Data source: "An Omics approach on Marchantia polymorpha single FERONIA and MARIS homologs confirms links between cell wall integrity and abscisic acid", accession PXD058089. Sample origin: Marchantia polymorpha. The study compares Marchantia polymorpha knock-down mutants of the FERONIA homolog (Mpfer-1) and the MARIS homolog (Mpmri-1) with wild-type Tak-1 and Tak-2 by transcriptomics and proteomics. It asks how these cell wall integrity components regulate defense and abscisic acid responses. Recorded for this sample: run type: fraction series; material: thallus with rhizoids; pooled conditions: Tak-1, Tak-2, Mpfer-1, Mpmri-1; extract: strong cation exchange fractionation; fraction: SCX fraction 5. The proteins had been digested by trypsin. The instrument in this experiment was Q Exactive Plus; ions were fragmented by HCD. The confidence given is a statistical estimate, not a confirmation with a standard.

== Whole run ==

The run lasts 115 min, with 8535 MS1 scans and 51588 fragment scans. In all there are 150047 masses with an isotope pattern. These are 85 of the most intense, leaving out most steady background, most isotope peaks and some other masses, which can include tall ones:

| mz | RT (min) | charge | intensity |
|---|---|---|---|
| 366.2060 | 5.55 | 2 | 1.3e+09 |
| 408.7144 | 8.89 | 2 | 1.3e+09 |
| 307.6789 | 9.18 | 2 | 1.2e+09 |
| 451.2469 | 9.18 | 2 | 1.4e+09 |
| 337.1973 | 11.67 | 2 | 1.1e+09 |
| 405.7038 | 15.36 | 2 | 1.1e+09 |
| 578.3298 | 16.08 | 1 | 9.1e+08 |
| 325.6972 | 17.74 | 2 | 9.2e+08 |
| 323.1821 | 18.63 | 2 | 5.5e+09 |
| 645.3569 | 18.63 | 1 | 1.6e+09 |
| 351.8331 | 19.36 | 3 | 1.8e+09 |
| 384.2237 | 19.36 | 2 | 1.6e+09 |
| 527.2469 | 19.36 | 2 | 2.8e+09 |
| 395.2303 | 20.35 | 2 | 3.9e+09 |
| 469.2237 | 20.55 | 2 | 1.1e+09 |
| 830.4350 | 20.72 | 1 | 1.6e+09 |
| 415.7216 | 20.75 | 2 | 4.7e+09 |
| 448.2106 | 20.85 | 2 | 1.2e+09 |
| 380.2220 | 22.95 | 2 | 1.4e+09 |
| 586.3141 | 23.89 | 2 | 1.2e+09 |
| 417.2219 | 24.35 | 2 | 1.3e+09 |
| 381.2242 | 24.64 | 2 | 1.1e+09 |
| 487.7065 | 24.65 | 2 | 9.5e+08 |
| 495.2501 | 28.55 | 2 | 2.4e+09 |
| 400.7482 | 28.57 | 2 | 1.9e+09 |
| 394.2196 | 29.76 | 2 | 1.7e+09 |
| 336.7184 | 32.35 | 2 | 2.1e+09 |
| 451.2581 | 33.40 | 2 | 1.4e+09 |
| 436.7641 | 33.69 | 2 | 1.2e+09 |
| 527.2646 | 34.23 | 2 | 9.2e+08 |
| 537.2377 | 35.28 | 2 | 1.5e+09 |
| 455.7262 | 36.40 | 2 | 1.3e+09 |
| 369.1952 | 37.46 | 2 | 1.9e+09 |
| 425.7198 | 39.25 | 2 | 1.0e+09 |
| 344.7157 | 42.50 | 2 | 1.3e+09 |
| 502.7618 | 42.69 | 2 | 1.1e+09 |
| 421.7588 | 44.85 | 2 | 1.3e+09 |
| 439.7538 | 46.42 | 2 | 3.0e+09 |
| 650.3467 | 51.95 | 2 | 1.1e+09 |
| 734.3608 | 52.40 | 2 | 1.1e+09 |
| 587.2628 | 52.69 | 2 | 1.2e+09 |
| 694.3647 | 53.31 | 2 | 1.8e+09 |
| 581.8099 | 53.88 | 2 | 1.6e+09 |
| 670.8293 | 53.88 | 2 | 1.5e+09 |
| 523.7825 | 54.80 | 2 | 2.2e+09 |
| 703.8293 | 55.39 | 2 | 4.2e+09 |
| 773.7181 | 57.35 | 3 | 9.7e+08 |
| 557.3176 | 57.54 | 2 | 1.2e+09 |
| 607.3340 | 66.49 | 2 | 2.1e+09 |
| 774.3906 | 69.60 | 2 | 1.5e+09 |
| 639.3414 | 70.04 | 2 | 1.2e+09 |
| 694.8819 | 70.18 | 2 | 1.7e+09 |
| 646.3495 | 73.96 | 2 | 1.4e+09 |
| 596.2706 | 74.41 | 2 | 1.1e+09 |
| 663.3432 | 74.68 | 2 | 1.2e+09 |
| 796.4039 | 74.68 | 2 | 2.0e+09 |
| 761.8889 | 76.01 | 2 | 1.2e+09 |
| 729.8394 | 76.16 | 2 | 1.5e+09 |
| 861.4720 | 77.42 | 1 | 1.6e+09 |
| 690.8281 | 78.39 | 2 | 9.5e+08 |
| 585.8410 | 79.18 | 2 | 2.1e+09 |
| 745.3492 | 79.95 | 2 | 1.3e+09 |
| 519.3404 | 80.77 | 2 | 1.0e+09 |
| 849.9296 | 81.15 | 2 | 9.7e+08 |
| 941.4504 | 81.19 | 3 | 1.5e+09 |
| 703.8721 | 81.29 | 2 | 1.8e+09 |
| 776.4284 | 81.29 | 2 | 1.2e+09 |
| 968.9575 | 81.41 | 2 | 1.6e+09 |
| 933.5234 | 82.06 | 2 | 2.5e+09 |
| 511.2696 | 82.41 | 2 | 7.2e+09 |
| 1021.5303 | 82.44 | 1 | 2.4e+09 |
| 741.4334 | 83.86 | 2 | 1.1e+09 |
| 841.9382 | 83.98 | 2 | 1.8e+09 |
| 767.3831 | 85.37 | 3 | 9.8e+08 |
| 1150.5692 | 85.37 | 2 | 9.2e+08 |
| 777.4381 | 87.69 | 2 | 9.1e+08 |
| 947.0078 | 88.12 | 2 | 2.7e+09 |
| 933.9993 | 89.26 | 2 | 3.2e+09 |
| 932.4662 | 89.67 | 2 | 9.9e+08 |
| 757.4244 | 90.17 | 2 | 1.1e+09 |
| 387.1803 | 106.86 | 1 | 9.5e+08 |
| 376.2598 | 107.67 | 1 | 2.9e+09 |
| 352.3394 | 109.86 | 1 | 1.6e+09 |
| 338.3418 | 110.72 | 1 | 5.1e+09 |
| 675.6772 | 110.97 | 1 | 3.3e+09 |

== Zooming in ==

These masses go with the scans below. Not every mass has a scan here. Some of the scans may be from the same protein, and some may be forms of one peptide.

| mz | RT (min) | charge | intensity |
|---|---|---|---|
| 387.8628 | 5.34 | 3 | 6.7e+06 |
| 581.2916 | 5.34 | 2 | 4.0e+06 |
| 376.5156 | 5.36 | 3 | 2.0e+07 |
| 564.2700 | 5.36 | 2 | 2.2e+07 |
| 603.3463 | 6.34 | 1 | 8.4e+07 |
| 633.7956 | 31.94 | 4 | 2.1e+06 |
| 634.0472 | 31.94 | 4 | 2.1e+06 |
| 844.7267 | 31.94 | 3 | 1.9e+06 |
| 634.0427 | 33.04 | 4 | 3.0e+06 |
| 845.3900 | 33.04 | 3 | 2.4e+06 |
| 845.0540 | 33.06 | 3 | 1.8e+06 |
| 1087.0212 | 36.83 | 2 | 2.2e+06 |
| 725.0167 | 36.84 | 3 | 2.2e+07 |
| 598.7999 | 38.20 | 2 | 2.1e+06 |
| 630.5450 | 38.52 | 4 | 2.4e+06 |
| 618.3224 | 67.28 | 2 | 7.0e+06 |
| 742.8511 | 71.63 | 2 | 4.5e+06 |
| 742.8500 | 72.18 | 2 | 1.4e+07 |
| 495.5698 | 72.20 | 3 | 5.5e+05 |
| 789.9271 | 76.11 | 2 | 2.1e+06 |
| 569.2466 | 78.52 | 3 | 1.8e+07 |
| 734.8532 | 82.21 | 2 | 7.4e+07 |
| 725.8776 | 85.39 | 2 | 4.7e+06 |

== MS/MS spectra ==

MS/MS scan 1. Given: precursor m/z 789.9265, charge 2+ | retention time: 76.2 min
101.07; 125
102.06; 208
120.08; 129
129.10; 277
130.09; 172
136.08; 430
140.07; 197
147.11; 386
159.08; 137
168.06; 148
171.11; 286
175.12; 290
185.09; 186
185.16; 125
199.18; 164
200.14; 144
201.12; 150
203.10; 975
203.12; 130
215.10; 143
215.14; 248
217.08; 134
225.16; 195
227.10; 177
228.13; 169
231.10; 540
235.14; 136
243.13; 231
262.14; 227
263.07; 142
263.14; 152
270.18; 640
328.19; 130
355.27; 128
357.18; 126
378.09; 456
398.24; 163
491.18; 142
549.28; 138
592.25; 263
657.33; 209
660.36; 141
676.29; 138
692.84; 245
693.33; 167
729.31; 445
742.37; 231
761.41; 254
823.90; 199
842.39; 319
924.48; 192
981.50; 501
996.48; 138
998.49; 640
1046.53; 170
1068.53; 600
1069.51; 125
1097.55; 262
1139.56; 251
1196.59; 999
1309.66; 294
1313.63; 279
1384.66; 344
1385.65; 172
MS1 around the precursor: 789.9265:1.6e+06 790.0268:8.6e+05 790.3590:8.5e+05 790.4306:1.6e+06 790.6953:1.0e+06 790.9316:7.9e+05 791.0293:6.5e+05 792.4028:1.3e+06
Candidates, best first:
1) IGVLGASGYTGSEIVR	secure, 99%
Peak annotations:
102.06 immonium E
136.08 immonium Y
171.11 b(2)
175.12 y(1)
270.18 b(3)
761.41 y(7)
924.48 y(8)
981.50 y(9)
1068.53 y(10)
1139.56 y(11)
1196.59 y(12)
1309.66 y(13)
Apparently also in the isolation window: TEDDM(+15.99)LYVASEVGVLHSNEDK [z=3] - y(1) 147.11, b(2) 231.10, y(2) 262.14, y(5) 592.25, y(6) 729.31, y(7) 842.39, y(9) 998.49, y(10) 1097.55, y(12) 1313.63, y(13) 1384.66

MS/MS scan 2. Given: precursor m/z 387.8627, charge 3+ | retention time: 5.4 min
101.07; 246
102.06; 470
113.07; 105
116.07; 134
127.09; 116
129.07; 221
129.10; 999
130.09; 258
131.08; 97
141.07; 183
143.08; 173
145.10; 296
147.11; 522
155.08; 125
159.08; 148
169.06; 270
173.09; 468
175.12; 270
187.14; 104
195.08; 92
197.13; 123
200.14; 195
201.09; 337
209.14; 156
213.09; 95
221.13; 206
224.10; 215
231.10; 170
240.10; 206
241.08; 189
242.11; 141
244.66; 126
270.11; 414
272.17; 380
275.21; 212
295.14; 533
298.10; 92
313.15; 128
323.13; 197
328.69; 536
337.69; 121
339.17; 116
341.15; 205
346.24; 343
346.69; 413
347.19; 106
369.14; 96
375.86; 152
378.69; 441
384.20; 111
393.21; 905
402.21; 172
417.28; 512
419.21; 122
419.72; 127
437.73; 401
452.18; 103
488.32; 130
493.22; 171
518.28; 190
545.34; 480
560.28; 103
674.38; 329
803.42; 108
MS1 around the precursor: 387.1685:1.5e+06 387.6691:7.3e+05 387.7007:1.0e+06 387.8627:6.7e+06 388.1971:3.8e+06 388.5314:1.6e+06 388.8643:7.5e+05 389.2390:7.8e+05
Candidates, best first:
1) EGTAEEGAAAKK	secure, 99%
Peak annotations:
101.07 GA-CO internal
102.06 a(1)
129.07 GA internal
129.10 y(1)-H2O
130.09 y(1)-NH3
143.08 AA internal
145.10 TA-CO internal
147.11 y(1)
155.08 TA-H2O internal
159.08 a(2)
169.06 b(2)-H2O
173.09 TA internal
200.14 AK internal
201.09 AE internal
209.14 y(4)++
244.66 y(5)++
270.11 b(3)-H2O
275.21 y(2)
328.69 y(7)-H2O++
337.69 y(7)++
341.15 b(4)-H2O
346.24 y(3)
393.21 y(8)-H2O++
402.21 y(8)++
417.28 y(4)
437.73 y(9)++
488.32 y(5)
545.34 y(6)
674.38 y(7)
803.42 y(8)

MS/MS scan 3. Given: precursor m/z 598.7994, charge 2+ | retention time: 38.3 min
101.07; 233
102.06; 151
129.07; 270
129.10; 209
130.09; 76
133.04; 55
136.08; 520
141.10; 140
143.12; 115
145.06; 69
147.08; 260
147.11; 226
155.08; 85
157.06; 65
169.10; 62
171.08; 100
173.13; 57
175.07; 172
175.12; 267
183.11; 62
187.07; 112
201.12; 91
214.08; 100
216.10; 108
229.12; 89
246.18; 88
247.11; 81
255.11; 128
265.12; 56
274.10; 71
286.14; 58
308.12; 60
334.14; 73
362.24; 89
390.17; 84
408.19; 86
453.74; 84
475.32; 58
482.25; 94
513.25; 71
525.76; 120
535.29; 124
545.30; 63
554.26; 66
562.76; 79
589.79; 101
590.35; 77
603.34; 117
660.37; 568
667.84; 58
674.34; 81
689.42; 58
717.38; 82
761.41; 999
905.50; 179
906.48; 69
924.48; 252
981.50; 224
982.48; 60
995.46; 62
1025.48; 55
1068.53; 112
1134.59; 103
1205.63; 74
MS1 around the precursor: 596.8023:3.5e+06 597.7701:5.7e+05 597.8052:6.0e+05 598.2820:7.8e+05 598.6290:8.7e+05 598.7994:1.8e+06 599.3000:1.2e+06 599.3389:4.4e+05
Compared with scan 1, the neutral mass is about 382.25 Da lighter. Recurring here: scan 1's y(1), y(7), y(8), y(9) and y(10).
Candidates, best first:
1) GASGYTGSEIVR	secure, 99%
Peak annotations:
101.07 a(2)
102.06 immonium E
129.07 b(2)
136.08 immonium Y
145.06 SG internal
175.12 y(1)
216.10 b(3)
247.11 YT-H2O internal
255.11 b(4)-H2O
265.12 YT internal
274.10 GSE internal
308.12 SGY internal
453.74 y(8)-H2O++
482.25 y(9)-H2O++
525.76 y(10)-H2O++
589.79 prec-H2O++
603.34 y(5)
660.37 y(6)
761.41 y(7)
924.48 y(8)
981.50 y(9)
1068.53 y(10)

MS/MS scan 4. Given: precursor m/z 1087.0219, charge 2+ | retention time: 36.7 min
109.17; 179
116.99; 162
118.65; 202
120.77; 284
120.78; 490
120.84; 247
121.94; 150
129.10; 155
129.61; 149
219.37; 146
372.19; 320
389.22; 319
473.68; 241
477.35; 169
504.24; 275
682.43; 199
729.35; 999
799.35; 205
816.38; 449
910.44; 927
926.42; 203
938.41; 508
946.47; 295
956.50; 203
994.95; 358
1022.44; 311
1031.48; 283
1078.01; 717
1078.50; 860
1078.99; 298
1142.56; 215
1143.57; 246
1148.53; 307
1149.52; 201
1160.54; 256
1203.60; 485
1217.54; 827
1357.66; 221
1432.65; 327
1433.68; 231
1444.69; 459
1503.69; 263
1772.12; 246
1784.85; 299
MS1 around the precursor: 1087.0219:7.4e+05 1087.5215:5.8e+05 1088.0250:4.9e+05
Candidates, best first:
1) LALNEEASKGESGASPQDQNK	secure, 99%
Peak annotations:
129.10 y(1)-H2O
372.19 y(3)-NH3
389.22 y(3)
504.24 y(4)
729.35 y(6)
799.35 y(7)-NH3
816.38 y(7)
926.42 y(9)-H2O
938.41 y(18)++
956.50 b(9)
994.95 y(19)++
1031.48 y(10)
1078.01 prec-H2O++
1078.50 prec-NH3++
1142.56 b(11)
1143.57 b(11) M+1
1160.54 y(11)
1217.54 y(12)
1357.66 b(14)
1432.65 y(14)
1444.69 b(15)
1503.69 y(15)
1784.85 b(18)

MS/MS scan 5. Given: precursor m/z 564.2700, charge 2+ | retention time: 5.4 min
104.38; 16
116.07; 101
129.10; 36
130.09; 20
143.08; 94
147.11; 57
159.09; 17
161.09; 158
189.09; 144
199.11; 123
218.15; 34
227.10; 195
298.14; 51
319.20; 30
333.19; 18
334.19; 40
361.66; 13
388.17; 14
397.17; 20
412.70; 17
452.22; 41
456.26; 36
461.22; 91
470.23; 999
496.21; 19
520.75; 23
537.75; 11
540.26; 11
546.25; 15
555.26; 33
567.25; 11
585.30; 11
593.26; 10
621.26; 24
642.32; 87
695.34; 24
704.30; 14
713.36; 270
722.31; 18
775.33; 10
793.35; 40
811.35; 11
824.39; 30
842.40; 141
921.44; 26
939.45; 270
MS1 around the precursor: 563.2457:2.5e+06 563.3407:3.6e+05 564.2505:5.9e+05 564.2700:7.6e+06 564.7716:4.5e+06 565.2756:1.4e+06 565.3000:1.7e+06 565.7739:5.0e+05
Candidates, best first:
1) STPEAGEHTAK	secure, 99%
Peak annotations:
129.10 y(1)-H2O
130.09 y(1)-NH3
147.11 y(1)
161.09 a(2)
189.09 b(2)
199.11 TP internal
218.15 y(2)
227.10 PE internal
298.14 PEA internal
319.20 y(3)
397.17 b(4)-H2O
412.70 y(8)-H2O++
456.26 y(4)
461.22 y(9)-H2O++
470.23 y(9)++
520.75 y(10)++
555.26 prec-H2O++
585.30 y(5)
621.26 PEAGEH internal
642.32 y(6)
695.34 y(7)-H2O
713.36 y(7)
824.39 y(8)-H2O
842.40 y(8)
921.44 y(9)-H2O
939.45 y(9)

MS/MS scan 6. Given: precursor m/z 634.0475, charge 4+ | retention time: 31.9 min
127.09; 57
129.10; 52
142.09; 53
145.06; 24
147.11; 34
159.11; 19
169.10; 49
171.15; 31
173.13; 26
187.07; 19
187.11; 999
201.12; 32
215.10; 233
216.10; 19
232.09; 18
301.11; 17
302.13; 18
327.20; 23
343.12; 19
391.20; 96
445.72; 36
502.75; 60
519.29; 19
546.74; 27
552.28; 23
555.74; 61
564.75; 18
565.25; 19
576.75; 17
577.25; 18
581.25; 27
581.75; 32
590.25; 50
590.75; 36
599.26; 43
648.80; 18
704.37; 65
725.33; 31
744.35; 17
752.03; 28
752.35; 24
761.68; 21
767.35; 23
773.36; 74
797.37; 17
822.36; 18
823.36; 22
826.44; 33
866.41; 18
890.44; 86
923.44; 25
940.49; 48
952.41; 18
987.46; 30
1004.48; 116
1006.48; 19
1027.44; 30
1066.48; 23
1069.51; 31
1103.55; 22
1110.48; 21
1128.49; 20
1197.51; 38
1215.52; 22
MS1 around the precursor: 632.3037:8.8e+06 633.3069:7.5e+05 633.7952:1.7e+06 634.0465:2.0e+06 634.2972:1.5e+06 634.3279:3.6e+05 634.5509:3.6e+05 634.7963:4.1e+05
Candidates, best first:
1) DVSGSELNHSTNTSVNGEANKPM(+15.99)K isolated at M+1	favoured, 80%
2) something else	outside chance, 20%
Peak annotations:
129.10 y(1)-H2O
145.06 SG internal
147.11 y(1)
187.07 GE internal
187.11 a(2)
215.10 b(2)
232.09 SGS internal
301.11 NGE internal
302.13 b(3)
327.20 y(3)-CH4SO
391.20 y(3)
445.72 y(8)++
502.75 y(9)++
519.29 y(4)
552.28 y(10)++
555.74 b(11)-NH3++
704.37 y(6)
725.33 y(20)+++
744.35 y(21)+++
773.36 y(22)+++
797.37 y(15)++
826.44 y(8)-CH4SO
890.44 y(8)
940.49 y(9)-CH4SO
987.46 y(9)-NH3
1004.48 y(9)
1103.55 y(10)
1110.48 b(11)-NH3

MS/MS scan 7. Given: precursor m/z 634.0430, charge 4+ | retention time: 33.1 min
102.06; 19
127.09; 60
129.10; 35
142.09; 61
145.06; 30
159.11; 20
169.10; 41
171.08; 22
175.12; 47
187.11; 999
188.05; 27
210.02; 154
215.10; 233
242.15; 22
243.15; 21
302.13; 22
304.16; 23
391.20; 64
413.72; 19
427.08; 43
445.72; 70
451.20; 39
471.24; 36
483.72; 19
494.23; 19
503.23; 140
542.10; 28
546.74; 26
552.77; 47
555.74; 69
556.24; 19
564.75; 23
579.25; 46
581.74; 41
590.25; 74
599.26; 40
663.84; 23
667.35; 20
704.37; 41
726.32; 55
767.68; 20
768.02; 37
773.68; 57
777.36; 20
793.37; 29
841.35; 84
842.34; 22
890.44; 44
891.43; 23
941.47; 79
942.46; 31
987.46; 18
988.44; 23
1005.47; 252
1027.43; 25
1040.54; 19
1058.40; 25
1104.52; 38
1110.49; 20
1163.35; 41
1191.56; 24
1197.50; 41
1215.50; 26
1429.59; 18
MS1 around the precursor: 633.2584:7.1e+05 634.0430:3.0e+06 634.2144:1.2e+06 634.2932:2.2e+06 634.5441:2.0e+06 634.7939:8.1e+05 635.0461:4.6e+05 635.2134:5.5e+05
Candidates, best first:
1) DVSGSELNHSTNTSVN(+0.98)GEANKPM(+15.99)K	probable, 85%
2) something else	outside chance, 15%
Peak annotations:
102.06 immonium E
129.10 y(1)-H2O
145.06 SG internal
187.11 a(2)
215.10 b(2)
243.15 NK internal
302.13 b(3)
391.20 y(3)
413.72 y(8)-CH4SO++
445.72 y(8)++
471.24 y(9)-CH4SO++
494.23 y(9)-H2O++
503.23 y(9)++
552.77 y(10)++
555.74 b(11)-NH3++
704.37 y(6)
773.68 y(22)+++
890.44 y(8)
941.47 y(9)-CH4SO
987.46 y(9)-H2O
988.44 y(9)-NH3
1005.47 y(9)
1040.54 y(10)-CH4SO
1104.52 y(10)
1191.56 y(11)

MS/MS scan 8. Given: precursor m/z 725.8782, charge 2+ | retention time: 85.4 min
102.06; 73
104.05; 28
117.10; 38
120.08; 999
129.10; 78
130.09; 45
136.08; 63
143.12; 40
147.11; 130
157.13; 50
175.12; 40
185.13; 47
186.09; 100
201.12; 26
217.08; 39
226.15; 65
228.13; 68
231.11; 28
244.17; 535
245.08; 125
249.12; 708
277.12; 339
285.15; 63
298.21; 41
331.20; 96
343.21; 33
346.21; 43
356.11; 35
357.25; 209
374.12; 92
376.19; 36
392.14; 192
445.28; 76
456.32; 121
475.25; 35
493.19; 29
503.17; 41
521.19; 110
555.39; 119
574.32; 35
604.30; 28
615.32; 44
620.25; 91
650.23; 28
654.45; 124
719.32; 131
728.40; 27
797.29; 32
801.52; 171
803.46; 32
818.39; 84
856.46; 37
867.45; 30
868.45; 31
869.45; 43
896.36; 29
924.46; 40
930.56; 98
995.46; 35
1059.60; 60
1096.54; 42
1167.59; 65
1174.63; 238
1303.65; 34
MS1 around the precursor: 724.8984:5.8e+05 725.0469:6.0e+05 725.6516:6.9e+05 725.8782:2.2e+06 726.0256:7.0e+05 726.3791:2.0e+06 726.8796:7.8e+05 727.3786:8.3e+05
Candidates, best first:
1) FEDEEFVVVLPK	secure, 99%
Peak annotations:
102.06 immonium E
120.08 immonium F
129.10 y(1)-H2O
130.09 y(1)-NH3
147.11 y(1)
217.08 ED-CO internal
226.15 y(2)-H2O
244.17 y(2)
245.08 ED internal
249.12 a(2)
277.12 b(2)
298.21 VVV internal
346.21 FVV internal
356.11 EDE-H2O internal
357.25 y(3)
374.12 EDE internal
376.19 EFV internal
392.14 b(3)
445.28 FVVV internal
456.32 y(4)
475.25 EFVV internal
493.19 a(4)
521.19 b(4)
555.39 y(5)
650.23 b(5)
654.45 y(6)
801.52 y(7)
896.36 b(7)
930.56 y(8)
1059.60 y(9)
1174.63 y(10)

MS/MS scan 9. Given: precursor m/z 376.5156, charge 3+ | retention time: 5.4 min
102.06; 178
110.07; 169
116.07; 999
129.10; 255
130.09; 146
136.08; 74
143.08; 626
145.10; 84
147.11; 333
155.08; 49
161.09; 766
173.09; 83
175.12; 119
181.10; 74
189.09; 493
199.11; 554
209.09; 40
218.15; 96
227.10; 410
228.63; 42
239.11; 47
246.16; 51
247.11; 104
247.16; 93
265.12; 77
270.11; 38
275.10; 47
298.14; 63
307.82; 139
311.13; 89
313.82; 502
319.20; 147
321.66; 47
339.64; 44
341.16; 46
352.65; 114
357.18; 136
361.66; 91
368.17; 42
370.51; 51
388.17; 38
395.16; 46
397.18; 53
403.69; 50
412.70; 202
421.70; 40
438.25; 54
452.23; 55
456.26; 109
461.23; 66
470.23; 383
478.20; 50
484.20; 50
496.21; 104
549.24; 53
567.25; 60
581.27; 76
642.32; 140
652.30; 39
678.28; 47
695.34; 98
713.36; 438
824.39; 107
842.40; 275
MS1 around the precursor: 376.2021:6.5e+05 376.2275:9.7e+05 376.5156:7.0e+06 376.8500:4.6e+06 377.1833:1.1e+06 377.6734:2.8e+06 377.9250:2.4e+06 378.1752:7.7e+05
The same neutral mass as scan 5, at another charge and at about the same time. Recurring here: scan 5's y(1), y(2), y(3), y(4), y(6), y(7), y(8) and y(9)++.
Candidates, best first:
1) STPEAGEHTAK	secure, 99%
Peak annotations:
102.06 immonium E
110.07 immonium H
129.10 y(1)-H2O
130.09 y(1)-NH3
145.10 TA-CO internal
147.11 y(1)
155.08 TA-H2O internal
161.09 a(2)
173.09 TA internal
181.10 TP-H2O internal
189.09 b(2)
199.11 TP internal
209.09 PE-H2O internal
218.15 y(2)
227.10 PE internal
228.63 y(4)++
239.11 HT internal
298.14 PEA internal
313.82 y(9)+++
319.20 y(3)
321.66 y(6)++
357.18 y(7)++
370.51 prec-H2O+++
395.16 AGEH internal
397.18 b(4)-H2O
412.70 y(8)-H2O++
421.70 y(8)++
438.25 y(4)-H2O
456.26 y(4)
461.23 y(9)-H2O++
470.23 y(9)++
484.20 PEAGE internal
642.32 y(6)
695.34 y(7)-H2O
713.36 y(7)
824.39 y(8)-H2O
842.40 y(8)

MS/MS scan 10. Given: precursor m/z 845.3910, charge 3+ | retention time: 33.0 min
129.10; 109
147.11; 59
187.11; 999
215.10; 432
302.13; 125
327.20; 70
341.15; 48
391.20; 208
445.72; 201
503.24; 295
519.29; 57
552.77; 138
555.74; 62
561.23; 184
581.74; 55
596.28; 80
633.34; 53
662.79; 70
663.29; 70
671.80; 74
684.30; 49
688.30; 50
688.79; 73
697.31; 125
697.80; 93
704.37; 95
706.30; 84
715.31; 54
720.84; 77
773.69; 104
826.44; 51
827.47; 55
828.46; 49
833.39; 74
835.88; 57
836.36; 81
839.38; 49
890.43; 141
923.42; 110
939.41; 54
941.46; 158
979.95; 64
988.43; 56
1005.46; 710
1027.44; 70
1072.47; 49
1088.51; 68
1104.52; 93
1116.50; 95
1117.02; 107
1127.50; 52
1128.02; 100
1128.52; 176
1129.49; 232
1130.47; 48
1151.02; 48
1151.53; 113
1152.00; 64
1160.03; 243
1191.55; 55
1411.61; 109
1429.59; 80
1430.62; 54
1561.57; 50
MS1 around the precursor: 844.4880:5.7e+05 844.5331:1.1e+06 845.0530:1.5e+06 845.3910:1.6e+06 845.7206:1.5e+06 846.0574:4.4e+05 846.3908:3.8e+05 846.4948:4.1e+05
Candidates, best first:
1) DVSGSELNHSTNTSVN(+0.98)GEANKPM(+15.99)K isolated at M+1	probable, 90%
Peak annotations:
129.10 y(1)-H2O
147.11 y(1)
187.11 a(2)
215.10 b(2)
302.13 b(3)
327.20 y(3)-CH4SO
341.15 b(4)-H2O
391.20 y(3)
445.72 y(8)++
503.24 y(9)++
519.29 y(4)
552.77 y(10)++
555.74 b(11)-NH3++
596.28 y(11)++
633.34 y(5)
662.79 b(13)-H2O++
663.29 b(13)-NH3++
671.80 b(13)++
704.37 y(6)
706.30 b(14)-H2O++
715.31 b(14)++
773.69 y(22)+++
826.44 y(8)-CH4SO
839.38 prec-NH3+++
890.43 y(8)
923.42 y(17)++
939.41 b(9)
941.46 y(9)-CH4SO
979.95 y(18)++
988.43 y(9)-NH3
1005.46 y(9)
1104.52 y(10)
1116.50 y(21)++
1127.50 b(11)
1128.02 y(22)-CH4SO++
1128.52 y(22)-CH4SO++ M+1
1151.02 y(22)-H2O++
1151.53 y(22)-NH3++
1160.03 y(22)++
1191.55 y(11)
1411.61 b(14)-H2O

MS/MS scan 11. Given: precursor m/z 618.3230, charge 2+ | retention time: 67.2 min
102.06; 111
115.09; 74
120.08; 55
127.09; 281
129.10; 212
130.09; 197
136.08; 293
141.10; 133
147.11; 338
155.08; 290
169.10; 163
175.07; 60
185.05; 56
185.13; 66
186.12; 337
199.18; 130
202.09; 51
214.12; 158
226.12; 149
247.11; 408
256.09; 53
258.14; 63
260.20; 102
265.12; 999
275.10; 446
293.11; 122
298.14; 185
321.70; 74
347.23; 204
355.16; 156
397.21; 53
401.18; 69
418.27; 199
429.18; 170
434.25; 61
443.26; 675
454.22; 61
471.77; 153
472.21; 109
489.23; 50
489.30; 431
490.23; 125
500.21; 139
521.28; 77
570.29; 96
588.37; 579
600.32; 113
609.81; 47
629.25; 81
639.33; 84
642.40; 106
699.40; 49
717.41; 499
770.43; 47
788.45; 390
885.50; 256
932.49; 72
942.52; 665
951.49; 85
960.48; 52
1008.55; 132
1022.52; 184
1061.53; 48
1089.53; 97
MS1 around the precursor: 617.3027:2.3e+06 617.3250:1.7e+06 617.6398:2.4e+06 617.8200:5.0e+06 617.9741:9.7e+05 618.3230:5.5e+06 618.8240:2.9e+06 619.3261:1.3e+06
Candidates, best first:
1) EYGPAEVAASIK isolated at M+1	secure, 99%
Peak annotations:
102.06 a(1)
127.09 GP-CO internal
129.10 y(1)-H2O
130.09 y(1)-NH3
136.08 immonium Y
141.10 PA-CO internal
147.11 y(1)
155.08 GP internal
169.10 PA internal
226.12 GPA internal
260.20 y(2)
265.12 a(2)
275.10 b(2)-H2O
293.11 b(2)
298.14 PAE internal
347.23 y(3)
355.16 GPAE internal
397.21 PAEV internal
418.27 y(4)
429.18 b(4)-H2O
434.25 y(9)-H2O++
443.26 y(9)++
471.77 y(10)++
489.30 y(5)
500.21 b(5)-H2O
588.37 y(6)
629.25 b(6)-H2O
699.40 y(7)-H2O
717.41 y(7)
770.43 y(8)-H2O
788.45 y(8)
885.50 y(9)
942.52 y(10)

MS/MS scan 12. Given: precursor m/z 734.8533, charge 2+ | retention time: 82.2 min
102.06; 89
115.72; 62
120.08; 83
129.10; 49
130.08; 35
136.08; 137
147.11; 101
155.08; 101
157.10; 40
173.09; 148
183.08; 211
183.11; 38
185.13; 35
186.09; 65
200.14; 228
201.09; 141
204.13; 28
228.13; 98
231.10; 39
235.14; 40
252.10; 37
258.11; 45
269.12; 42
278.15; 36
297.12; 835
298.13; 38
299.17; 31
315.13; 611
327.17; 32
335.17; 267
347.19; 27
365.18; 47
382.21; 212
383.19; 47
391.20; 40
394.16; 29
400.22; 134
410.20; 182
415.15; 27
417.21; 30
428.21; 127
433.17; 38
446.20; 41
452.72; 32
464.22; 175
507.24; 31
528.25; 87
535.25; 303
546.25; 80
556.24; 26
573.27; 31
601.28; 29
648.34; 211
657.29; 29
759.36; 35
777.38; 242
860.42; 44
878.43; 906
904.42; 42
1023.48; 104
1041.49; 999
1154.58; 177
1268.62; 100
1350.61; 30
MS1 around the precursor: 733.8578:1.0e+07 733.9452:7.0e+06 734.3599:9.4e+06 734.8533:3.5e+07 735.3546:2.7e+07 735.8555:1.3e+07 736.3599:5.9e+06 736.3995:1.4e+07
Candidates, best first:
1) EANLYTEIAEGMK	secure, 99%
Peak annotations:
102.06 a(1)
129.10 y(1)-H2O
130.08 y(1)-NH3
136.08 immonium Y
147.11 y(1)
173.09 a(2)
183.08 b(2)-H2O
185.13 IA internal
186.09 AN internal
200.14 NL-CO internal
201.09 b(2)
228.13 NL internal
231.10 TE internal
258.11 AEG internal
278.15 y(2)
297.12 b(3)-H2O
299.17 ANL internal
315.13 b(3)
335.17 y(3)
391.20 NLY internal
394.16 YTE internal
400.22 a(4)
410.20 b(4)-H2O
428.21 b(4)
446.20 y(4)-H2O
464.22 y(4)
507.24 LYTE internal
535.25 y(5)
573.27 b(5)-H2O
648.34 y(6)
759.36 y(7)-H2O
777.38 y(7)
860.42 y(8)-H2O
878.43 y(8)
1023.48 y(9)-H2O
1041.49 y(9)
1154.58 y(10)
1268.62 y(11)

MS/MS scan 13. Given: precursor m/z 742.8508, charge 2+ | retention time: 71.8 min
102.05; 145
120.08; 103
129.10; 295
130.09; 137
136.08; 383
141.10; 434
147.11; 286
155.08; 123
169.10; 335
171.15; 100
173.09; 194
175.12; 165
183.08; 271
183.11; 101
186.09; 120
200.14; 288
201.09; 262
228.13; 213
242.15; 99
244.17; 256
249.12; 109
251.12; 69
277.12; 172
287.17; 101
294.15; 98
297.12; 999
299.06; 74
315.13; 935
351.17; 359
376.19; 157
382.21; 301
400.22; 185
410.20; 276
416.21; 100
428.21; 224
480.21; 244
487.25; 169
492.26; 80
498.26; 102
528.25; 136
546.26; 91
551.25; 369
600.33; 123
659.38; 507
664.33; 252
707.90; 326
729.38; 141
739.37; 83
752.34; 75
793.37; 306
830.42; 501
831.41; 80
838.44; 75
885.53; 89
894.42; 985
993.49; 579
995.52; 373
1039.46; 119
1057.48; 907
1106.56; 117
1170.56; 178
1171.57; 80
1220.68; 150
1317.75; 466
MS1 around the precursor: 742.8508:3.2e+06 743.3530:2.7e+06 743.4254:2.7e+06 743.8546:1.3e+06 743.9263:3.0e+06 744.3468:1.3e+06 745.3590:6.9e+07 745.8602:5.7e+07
Relative to scan 12, the neutral mass is about 16.00 Da heavier. Recurring here: that scan's b(2), b(3), b(4) and y(1). Shifted by that mass: that scan's y(2) to 294.15, y(3) to 351.17, y(4) to 480.21, y(5) to 551.25, y(6) to 664.33.
Candidates, best first:
1) EANLYTEIAEGM(+15.99)K	secure, 99%
Peak annotations:
102.05 a(1)
129.10 y(1)-H2O
130.09 y(1)-NH3
136.08 immonium Y
147.11 y(1)
173.09 a(2)
183.08 b(2)-H2O
186.09 AN internal
200.14 NL-CO internal
201.09 b(2)
228.13 NL internal
277.12 y(2)-NH3
287.17 y(3)-CH4SO
294.15 y(2)
297.12 b(3)-H2O
315.13 b(3)
351.17 y(3)
400.22 a(4)
410.20 b(4)-H2O
416.21 y(4)-CH4SO
428.21 b(4)
480.21 y(4)
487.25 y(5)-CH4SO
551.25 y(5)
600.33 y(6)-CH4SO
664.33 y(6)
729.38 y(7)-CH4SO
793.37 y(7)
830.42 y(8)-CH4SO
894.42 y(8)
993.49 y(9)-CH4SO
1057.48 y(9)

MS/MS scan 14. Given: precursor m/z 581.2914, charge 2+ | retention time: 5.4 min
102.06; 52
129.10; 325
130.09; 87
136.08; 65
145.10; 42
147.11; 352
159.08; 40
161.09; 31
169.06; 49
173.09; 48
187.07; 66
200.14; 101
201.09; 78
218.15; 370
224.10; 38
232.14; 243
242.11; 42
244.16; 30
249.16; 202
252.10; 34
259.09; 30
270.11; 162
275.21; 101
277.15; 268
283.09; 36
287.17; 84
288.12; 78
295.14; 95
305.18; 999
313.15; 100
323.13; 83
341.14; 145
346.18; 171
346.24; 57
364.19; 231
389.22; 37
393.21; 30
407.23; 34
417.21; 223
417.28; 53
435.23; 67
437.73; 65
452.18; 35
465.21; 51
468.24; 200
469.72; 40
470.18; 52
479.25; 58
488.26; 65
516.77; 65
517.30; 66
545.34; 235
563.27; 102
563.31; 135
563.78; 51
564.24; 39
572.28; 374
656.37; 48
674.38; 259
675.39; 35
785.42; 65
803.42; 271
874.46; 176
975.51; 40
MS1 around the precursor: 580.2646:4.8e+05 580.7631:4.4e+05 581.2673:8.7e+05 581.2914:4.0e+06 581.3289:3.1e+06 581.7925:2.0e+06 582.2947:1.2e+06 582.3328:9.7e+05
The same neutral mass as scan 2, in a different charge state and at about the same time. The peaks in common include scan 2's y(1), y(2), y(3), y(4), y(6), y(7), y(8) and y(9)++.
Candidates, best first:
1) EGTAEEGAAAKK	secure, 99%
Peak annotations:
102.06 a(1)
129.10 y(1)-H2O
130.09 y(1)-NH3
147.11 y(1)
159.08 a(2)
169.06 b(2)-H2O
187.07 b(2)
270.11 b(3)-H2O
275.21 y(2)
288.12 b(3)
341.14 b(4)-H2O
346.24 y(3)
393.21 y(8)-H2O++
417.28 y(4)
437.73 y(9)++
470.18 b(5)-H2O
479.25 y(10)-H2O++
488.26 y(10)++
516.77 y(11)++
545.34 y(6)
572.28 prec-H2O++
656.37 y(7)-H2O
674.38 y(7)
785.42 y(8)-H2O
803.42 y(8)
874.46 y(9)
975.51 y(10)

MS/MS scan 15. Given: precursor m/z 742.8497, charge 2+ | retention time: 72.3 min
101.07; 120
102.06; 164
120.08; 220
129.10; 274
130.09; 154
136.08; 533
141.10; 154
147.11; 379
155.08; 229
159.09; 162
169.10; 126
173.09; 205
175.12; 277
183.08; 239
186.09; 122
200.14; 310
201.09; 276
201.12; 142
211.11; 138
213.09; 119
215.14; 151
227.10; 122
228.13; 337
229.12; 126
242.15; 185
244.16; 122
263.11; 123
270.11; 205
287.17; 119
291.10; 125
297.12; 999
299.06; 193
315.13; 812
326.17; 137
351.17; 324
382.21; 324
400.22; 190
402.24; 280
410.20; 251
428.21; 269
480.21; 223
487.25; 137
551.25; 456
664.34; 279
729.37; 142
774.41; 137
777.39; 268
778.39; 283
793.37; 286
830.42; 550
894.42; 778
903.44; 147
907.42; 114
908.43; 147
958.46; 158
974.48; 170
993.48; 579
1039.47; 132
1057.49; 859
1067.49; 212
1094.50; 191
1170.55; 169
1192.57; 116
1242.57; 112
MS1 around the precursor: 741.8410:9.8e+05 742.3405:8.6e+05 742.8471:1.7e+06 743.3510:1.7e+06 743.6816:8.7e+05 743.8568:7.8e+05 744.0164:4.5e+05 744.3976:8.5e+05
The same precursor as scan 13. The peaks in common include scan 13's y(1), y(3), y(4), y(5), y(6), y(7), y(8) and y(9).
Candidates, best first:
1) EANLYTEIAEGM(+15.99)K	secure, 99%
Peak annotations:
102.06 a(1)
129.10 y(1)-H2O
130.09 y(1)-NH3
136.08 immonium Y
147.11 y(1)
173.09 a(2)
183.08 b(2)-H2O
186.09 AN internal
200.14 NL-CO internal
201.09 b(2)
228.13 NL internal
287.17 y(3)-CH4SO
297.12 b(3)-H2O
315.13 b(3)
351.17 y(3)
400.22 a(4)
410.20 b(4)-H2O
428.21 b(4)
480.21 y(4)
487.25 y(5)-CH4SO
551.25 y(5)
664.34 y(6)
729.37 y(7)-CH4SO
793.37 y(7)
830.42 y(8)-CH4SO
894.42 y(8)
993.48 y(9)-CH4SO
1039.47 y(9)-H2O
1057.49 y(9)

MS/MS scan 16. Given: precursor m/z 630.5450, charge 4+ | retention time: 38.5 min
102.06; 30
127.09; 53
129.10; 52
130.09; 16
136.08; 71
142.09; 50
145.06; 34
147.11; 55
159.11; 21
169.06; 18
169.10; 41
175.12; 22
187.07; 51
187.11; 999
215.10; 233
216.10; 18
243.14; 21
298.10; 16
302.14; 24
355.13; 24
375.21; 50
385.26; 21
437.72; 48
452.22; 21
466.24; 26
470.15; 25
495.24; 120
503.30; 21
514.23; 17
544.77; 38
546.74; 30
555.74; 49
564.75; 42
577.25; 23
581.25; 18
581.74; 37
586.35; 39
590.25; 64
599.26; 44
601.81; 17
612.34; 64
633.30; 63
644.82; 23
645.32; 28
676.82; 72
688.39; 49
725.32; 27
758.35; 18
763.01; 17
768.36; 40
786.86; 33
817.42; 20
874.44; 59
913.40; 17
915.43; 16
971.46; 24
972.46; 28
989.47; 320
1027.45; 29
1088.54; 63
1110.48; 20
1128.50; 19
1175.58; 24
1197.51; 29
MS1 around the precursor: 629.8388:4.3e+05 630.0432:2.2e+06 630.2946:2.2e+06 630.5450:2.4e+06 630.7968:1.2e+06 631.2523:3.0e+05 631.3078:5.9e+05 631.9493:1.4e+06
Candidates, best first:
1) DVSGSELNHSTNTSVN(+0.98)GEANKPMK isolated at M+2	probable, 90%
Peak annotations:
102.06 immonium E
129.10 y(1)-H2O
130.09 y(1)-NH3
145.06 SG internal
147.11 y(1)
169.06 GE-H2O internal
187.07 GE internal
187.11 a(2)
215.10 b(2)
243.14 NK internal
302.14 b(3)
375.21 y(3)
437.72 y(8)++
495.24 y(9)++
503.30 y(4)
544.77 y(10)++
555.74 b(11)-NH3++
688.39 y(6)
768.36 y(22)+++
817.42 y(7)
874.44 y(8)
915.43 y(17)++
971.46 y(9)-H2O
972.46 y(9)-NH3
989.47 y(9)
1088.54 y(10)
1110.48 b(11)-NH3
1175.58 y(11)

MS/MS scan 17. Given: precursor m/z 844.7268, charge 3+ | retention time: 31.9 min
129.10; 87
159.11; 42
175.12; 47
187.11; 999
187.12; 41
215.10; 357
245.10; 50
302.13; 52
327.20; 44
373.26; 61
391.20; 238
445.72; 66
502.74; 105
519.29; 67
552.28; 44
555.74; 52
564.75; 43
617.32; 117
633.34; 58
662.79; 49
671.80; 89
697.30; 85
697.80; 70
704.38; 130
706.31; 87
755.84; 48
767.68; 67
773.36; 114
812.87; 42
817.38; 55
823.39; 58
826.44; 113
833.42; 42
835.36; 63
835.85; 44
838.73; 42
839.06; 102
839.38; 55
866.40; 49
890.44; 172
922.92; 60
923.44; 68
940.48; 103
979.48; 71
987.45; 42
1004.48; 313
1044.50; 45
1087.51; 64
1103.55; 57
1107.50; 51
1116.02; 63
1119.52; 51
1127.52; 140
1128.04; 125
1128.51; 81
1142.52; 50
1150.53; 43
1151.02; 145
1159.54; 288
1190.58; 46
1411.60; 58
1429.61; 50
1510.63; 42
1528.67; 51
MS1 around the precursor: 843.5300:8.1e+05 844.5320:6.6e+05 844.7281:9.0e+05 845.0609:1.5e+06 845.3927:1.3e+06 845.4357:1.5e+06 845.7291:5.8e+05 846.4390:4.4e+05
Against scan 7, the neutral mass is about 0.98 Da lighter. Shared peaks include scan 7's b(2), b(3), y(3), y(6), y(8) and y(8)++. Moved by the same mass, divided by the ion's charge: scan 7's y(9) to 1004.48, y(9)++ to 502.74, y(10) to 1103.55, y(10)++ to 552.28, y(11) to 1190.58.
Candidates, best first:
1) DVSGSELNHSTNTSVNGEANKPM(+15.99)K	secure, 99%
Peak annotations:
129.10 y(1)-H2O
187.11 a(2)
215.10 b(2)
245.10 PM(+15.99) internal
302.13 b(3)
327.20 y(3)-CH4SO
391.20 y(3)
445.72 y(8)++
502.74 y(9)++
519.29 y(4)
552.28 y(10)++
555.74 b(11)-NH3++
633.34 y(5)
662.79 b(13)-H2O++
671.80 b(13)++
704.38 y(6)
706.31 b(14)-H2O++
755.84 b(15)-H2O++
773.36 y(22)+++
823.39 prec-CH4SO+++
826.44 y(8)-CH4SO
833.42 y(7)
838.73 prec-H2O+++
839.06 prec-NH3+++
890.44 y(8)
940.48 y(9)-CH4SO
979.48 y(18)++
987.45 y(9)-NH3
1004.48 y(9)
1087.51 y(20)++
1103.55 y(10)
1107.50 y(21)-NH3++
1116.02 y(21)++
1150.53 y(22)-H2O++
1151.02 y(22)-NH3++
1159.54 y(22)++
1190.58 y(11)
1411.60 b(14)-H2O
1429.61 b(14)
1528.67 b(15)

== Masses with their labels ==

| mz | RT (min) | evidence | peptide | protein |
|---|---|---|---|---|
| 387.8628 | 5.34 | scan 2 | EGTAEEGAAAKK | DUF4005 domain-containing protein (A0A176W4N4) |
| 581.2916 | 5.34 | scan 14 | EGTAEEGAAAKK | DUF4005 domain-containing protein (A0A176W4N4) |
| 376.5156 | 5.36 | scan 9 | STPEAGEHTAK | DUF4005 domain-containing protein (A0A176W4N4) |
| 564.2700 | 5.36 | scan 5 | STPEAGEHTAK | DUF4005 domain-containing protein (A0A176W4N4) |
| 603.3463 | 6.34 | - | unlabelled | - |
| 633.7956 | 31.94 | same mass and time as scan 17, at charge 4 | DVSGSELNHSTNTSVNGEANKPM(+15.99)K | DUF4005 domain-containing protein (A0A176W4N4) |
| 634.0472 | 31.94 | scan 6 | DVSGSELNHSTNTSVNGEANKPM(+15.99)K isolated at M+1 (uncertain) | DUF4005 domain-containing protein (A0A176W4N4), if the peptide is right |
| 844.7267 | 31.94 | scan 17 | DVSGSELNHSTNTSVNGEANKPM(+15.99)K | DUF4005 domain-containing protein (A0A176W4N4) |
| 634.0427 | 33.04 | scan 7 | DVSGSELNHSTNTSVN(+0.98)GEANKPM(+15.99)K | DUF4005 domain-containing protein (A0A176W4N4) |
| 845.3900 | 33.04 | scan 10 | DVSGSELNHSTNTSVN(+0.98)GEANKPM(+15.99)K isolated at M+1 | DUF4005 domain-containing protein (A0A176W4N4) |
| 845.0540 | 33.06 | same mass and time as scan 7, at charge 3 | DVSGSELNHSTNTSVN(+0.98)GEANKPM(+15.99)K | DUF4005 domain-containing protein (A0A176W4N4) |
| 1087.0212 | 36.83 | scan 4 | LALNEEASKGESGASPQDQNK | DUF4005 domain-containing protein (A0A176W4N4) |
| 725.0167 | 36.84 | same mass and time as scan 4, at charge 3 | LALNEEASKGESGASPQDQNK | DUF4005 domain-containing protein (A0A176W4N4) |
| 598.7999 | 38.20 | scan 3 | GASGYTGSEIVR | Probable N-acetyl-gamma-glutamyl-phosphate reductase, chloroplastic (A0AAF6AMU5) |
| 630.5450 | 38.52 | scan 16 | DVSGSELNHSTNTSVN(+0.98)GEANKPMK isolated at M+2 | DUF4005 domain-containing protein (A0A176W4N4) |
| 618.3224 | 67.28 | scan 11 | EYGPAEVAASIK isolated at M+1 | DUF4005 domain-containing protein (A0A176W4N4) |
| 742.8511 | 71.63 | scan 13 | EANLYTEIAEGM(+15.99)K | Probable N-acetyl-gamma-glutamyl-phosphate reductase, chloroplastic (A0AAF6AMU5) |
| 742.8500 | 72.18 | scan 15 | EANLYTEIAEGM(+15.99)K | Probable N-acetyl-gamma-glutamyl-phosphate reductase, chloroplastic (A0AAF6AMU5) |
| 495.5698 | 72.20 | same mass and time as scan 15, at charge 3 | EANLYTEIAEGM(+15.99)K | Probable N-acetyl-gamma-glutamyl-phosphate reductase, chloroplastic (A0AAF6AMU5) |
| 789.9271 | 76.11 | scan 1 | IGVLGASGYTGSEIVR | Probable N-acetyl-gamma-glutamyl-phosphate reductase, chloroplastic (A0AAF6AMU5) |
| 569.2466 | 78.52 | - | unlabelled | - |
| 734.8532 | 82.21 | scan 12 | EANLYTEIAEGMK | Probable N-acetyl-gamma-glutamyl-phosphate reductase, chloroplastic (A0AAF6AMU5) |
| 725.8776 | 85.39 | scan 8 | FEDEEFVVVLPK | Probable N-acetyl-gamma-glutamyl-phosphate reductase, chloroplastic (A0AAF6AMU5) |

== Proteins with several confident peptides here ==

- Scans 1, 3, 8, 12, 13 and 15: 4 peptides of Probable N-acetyl-gamma-glutamyl-phosphate reductase, chloroplastic (Mp_1g08140, A0AAF6AMU5). These scans cover residues 73-88, 257-269 and 334-345 of its 413 residues.
- Scans 2, 4, 5, 7, 9, 10, 11, 14, 16 and 17: 5 peptides of DUF4005 domain-containing protein (AXG93_1062s1190, A0A176W4N4). These scans cover residues 31-42, 59-79, 109-120, 366-376 and 683-706 of its 901 residues. Scan 6 may belong here too.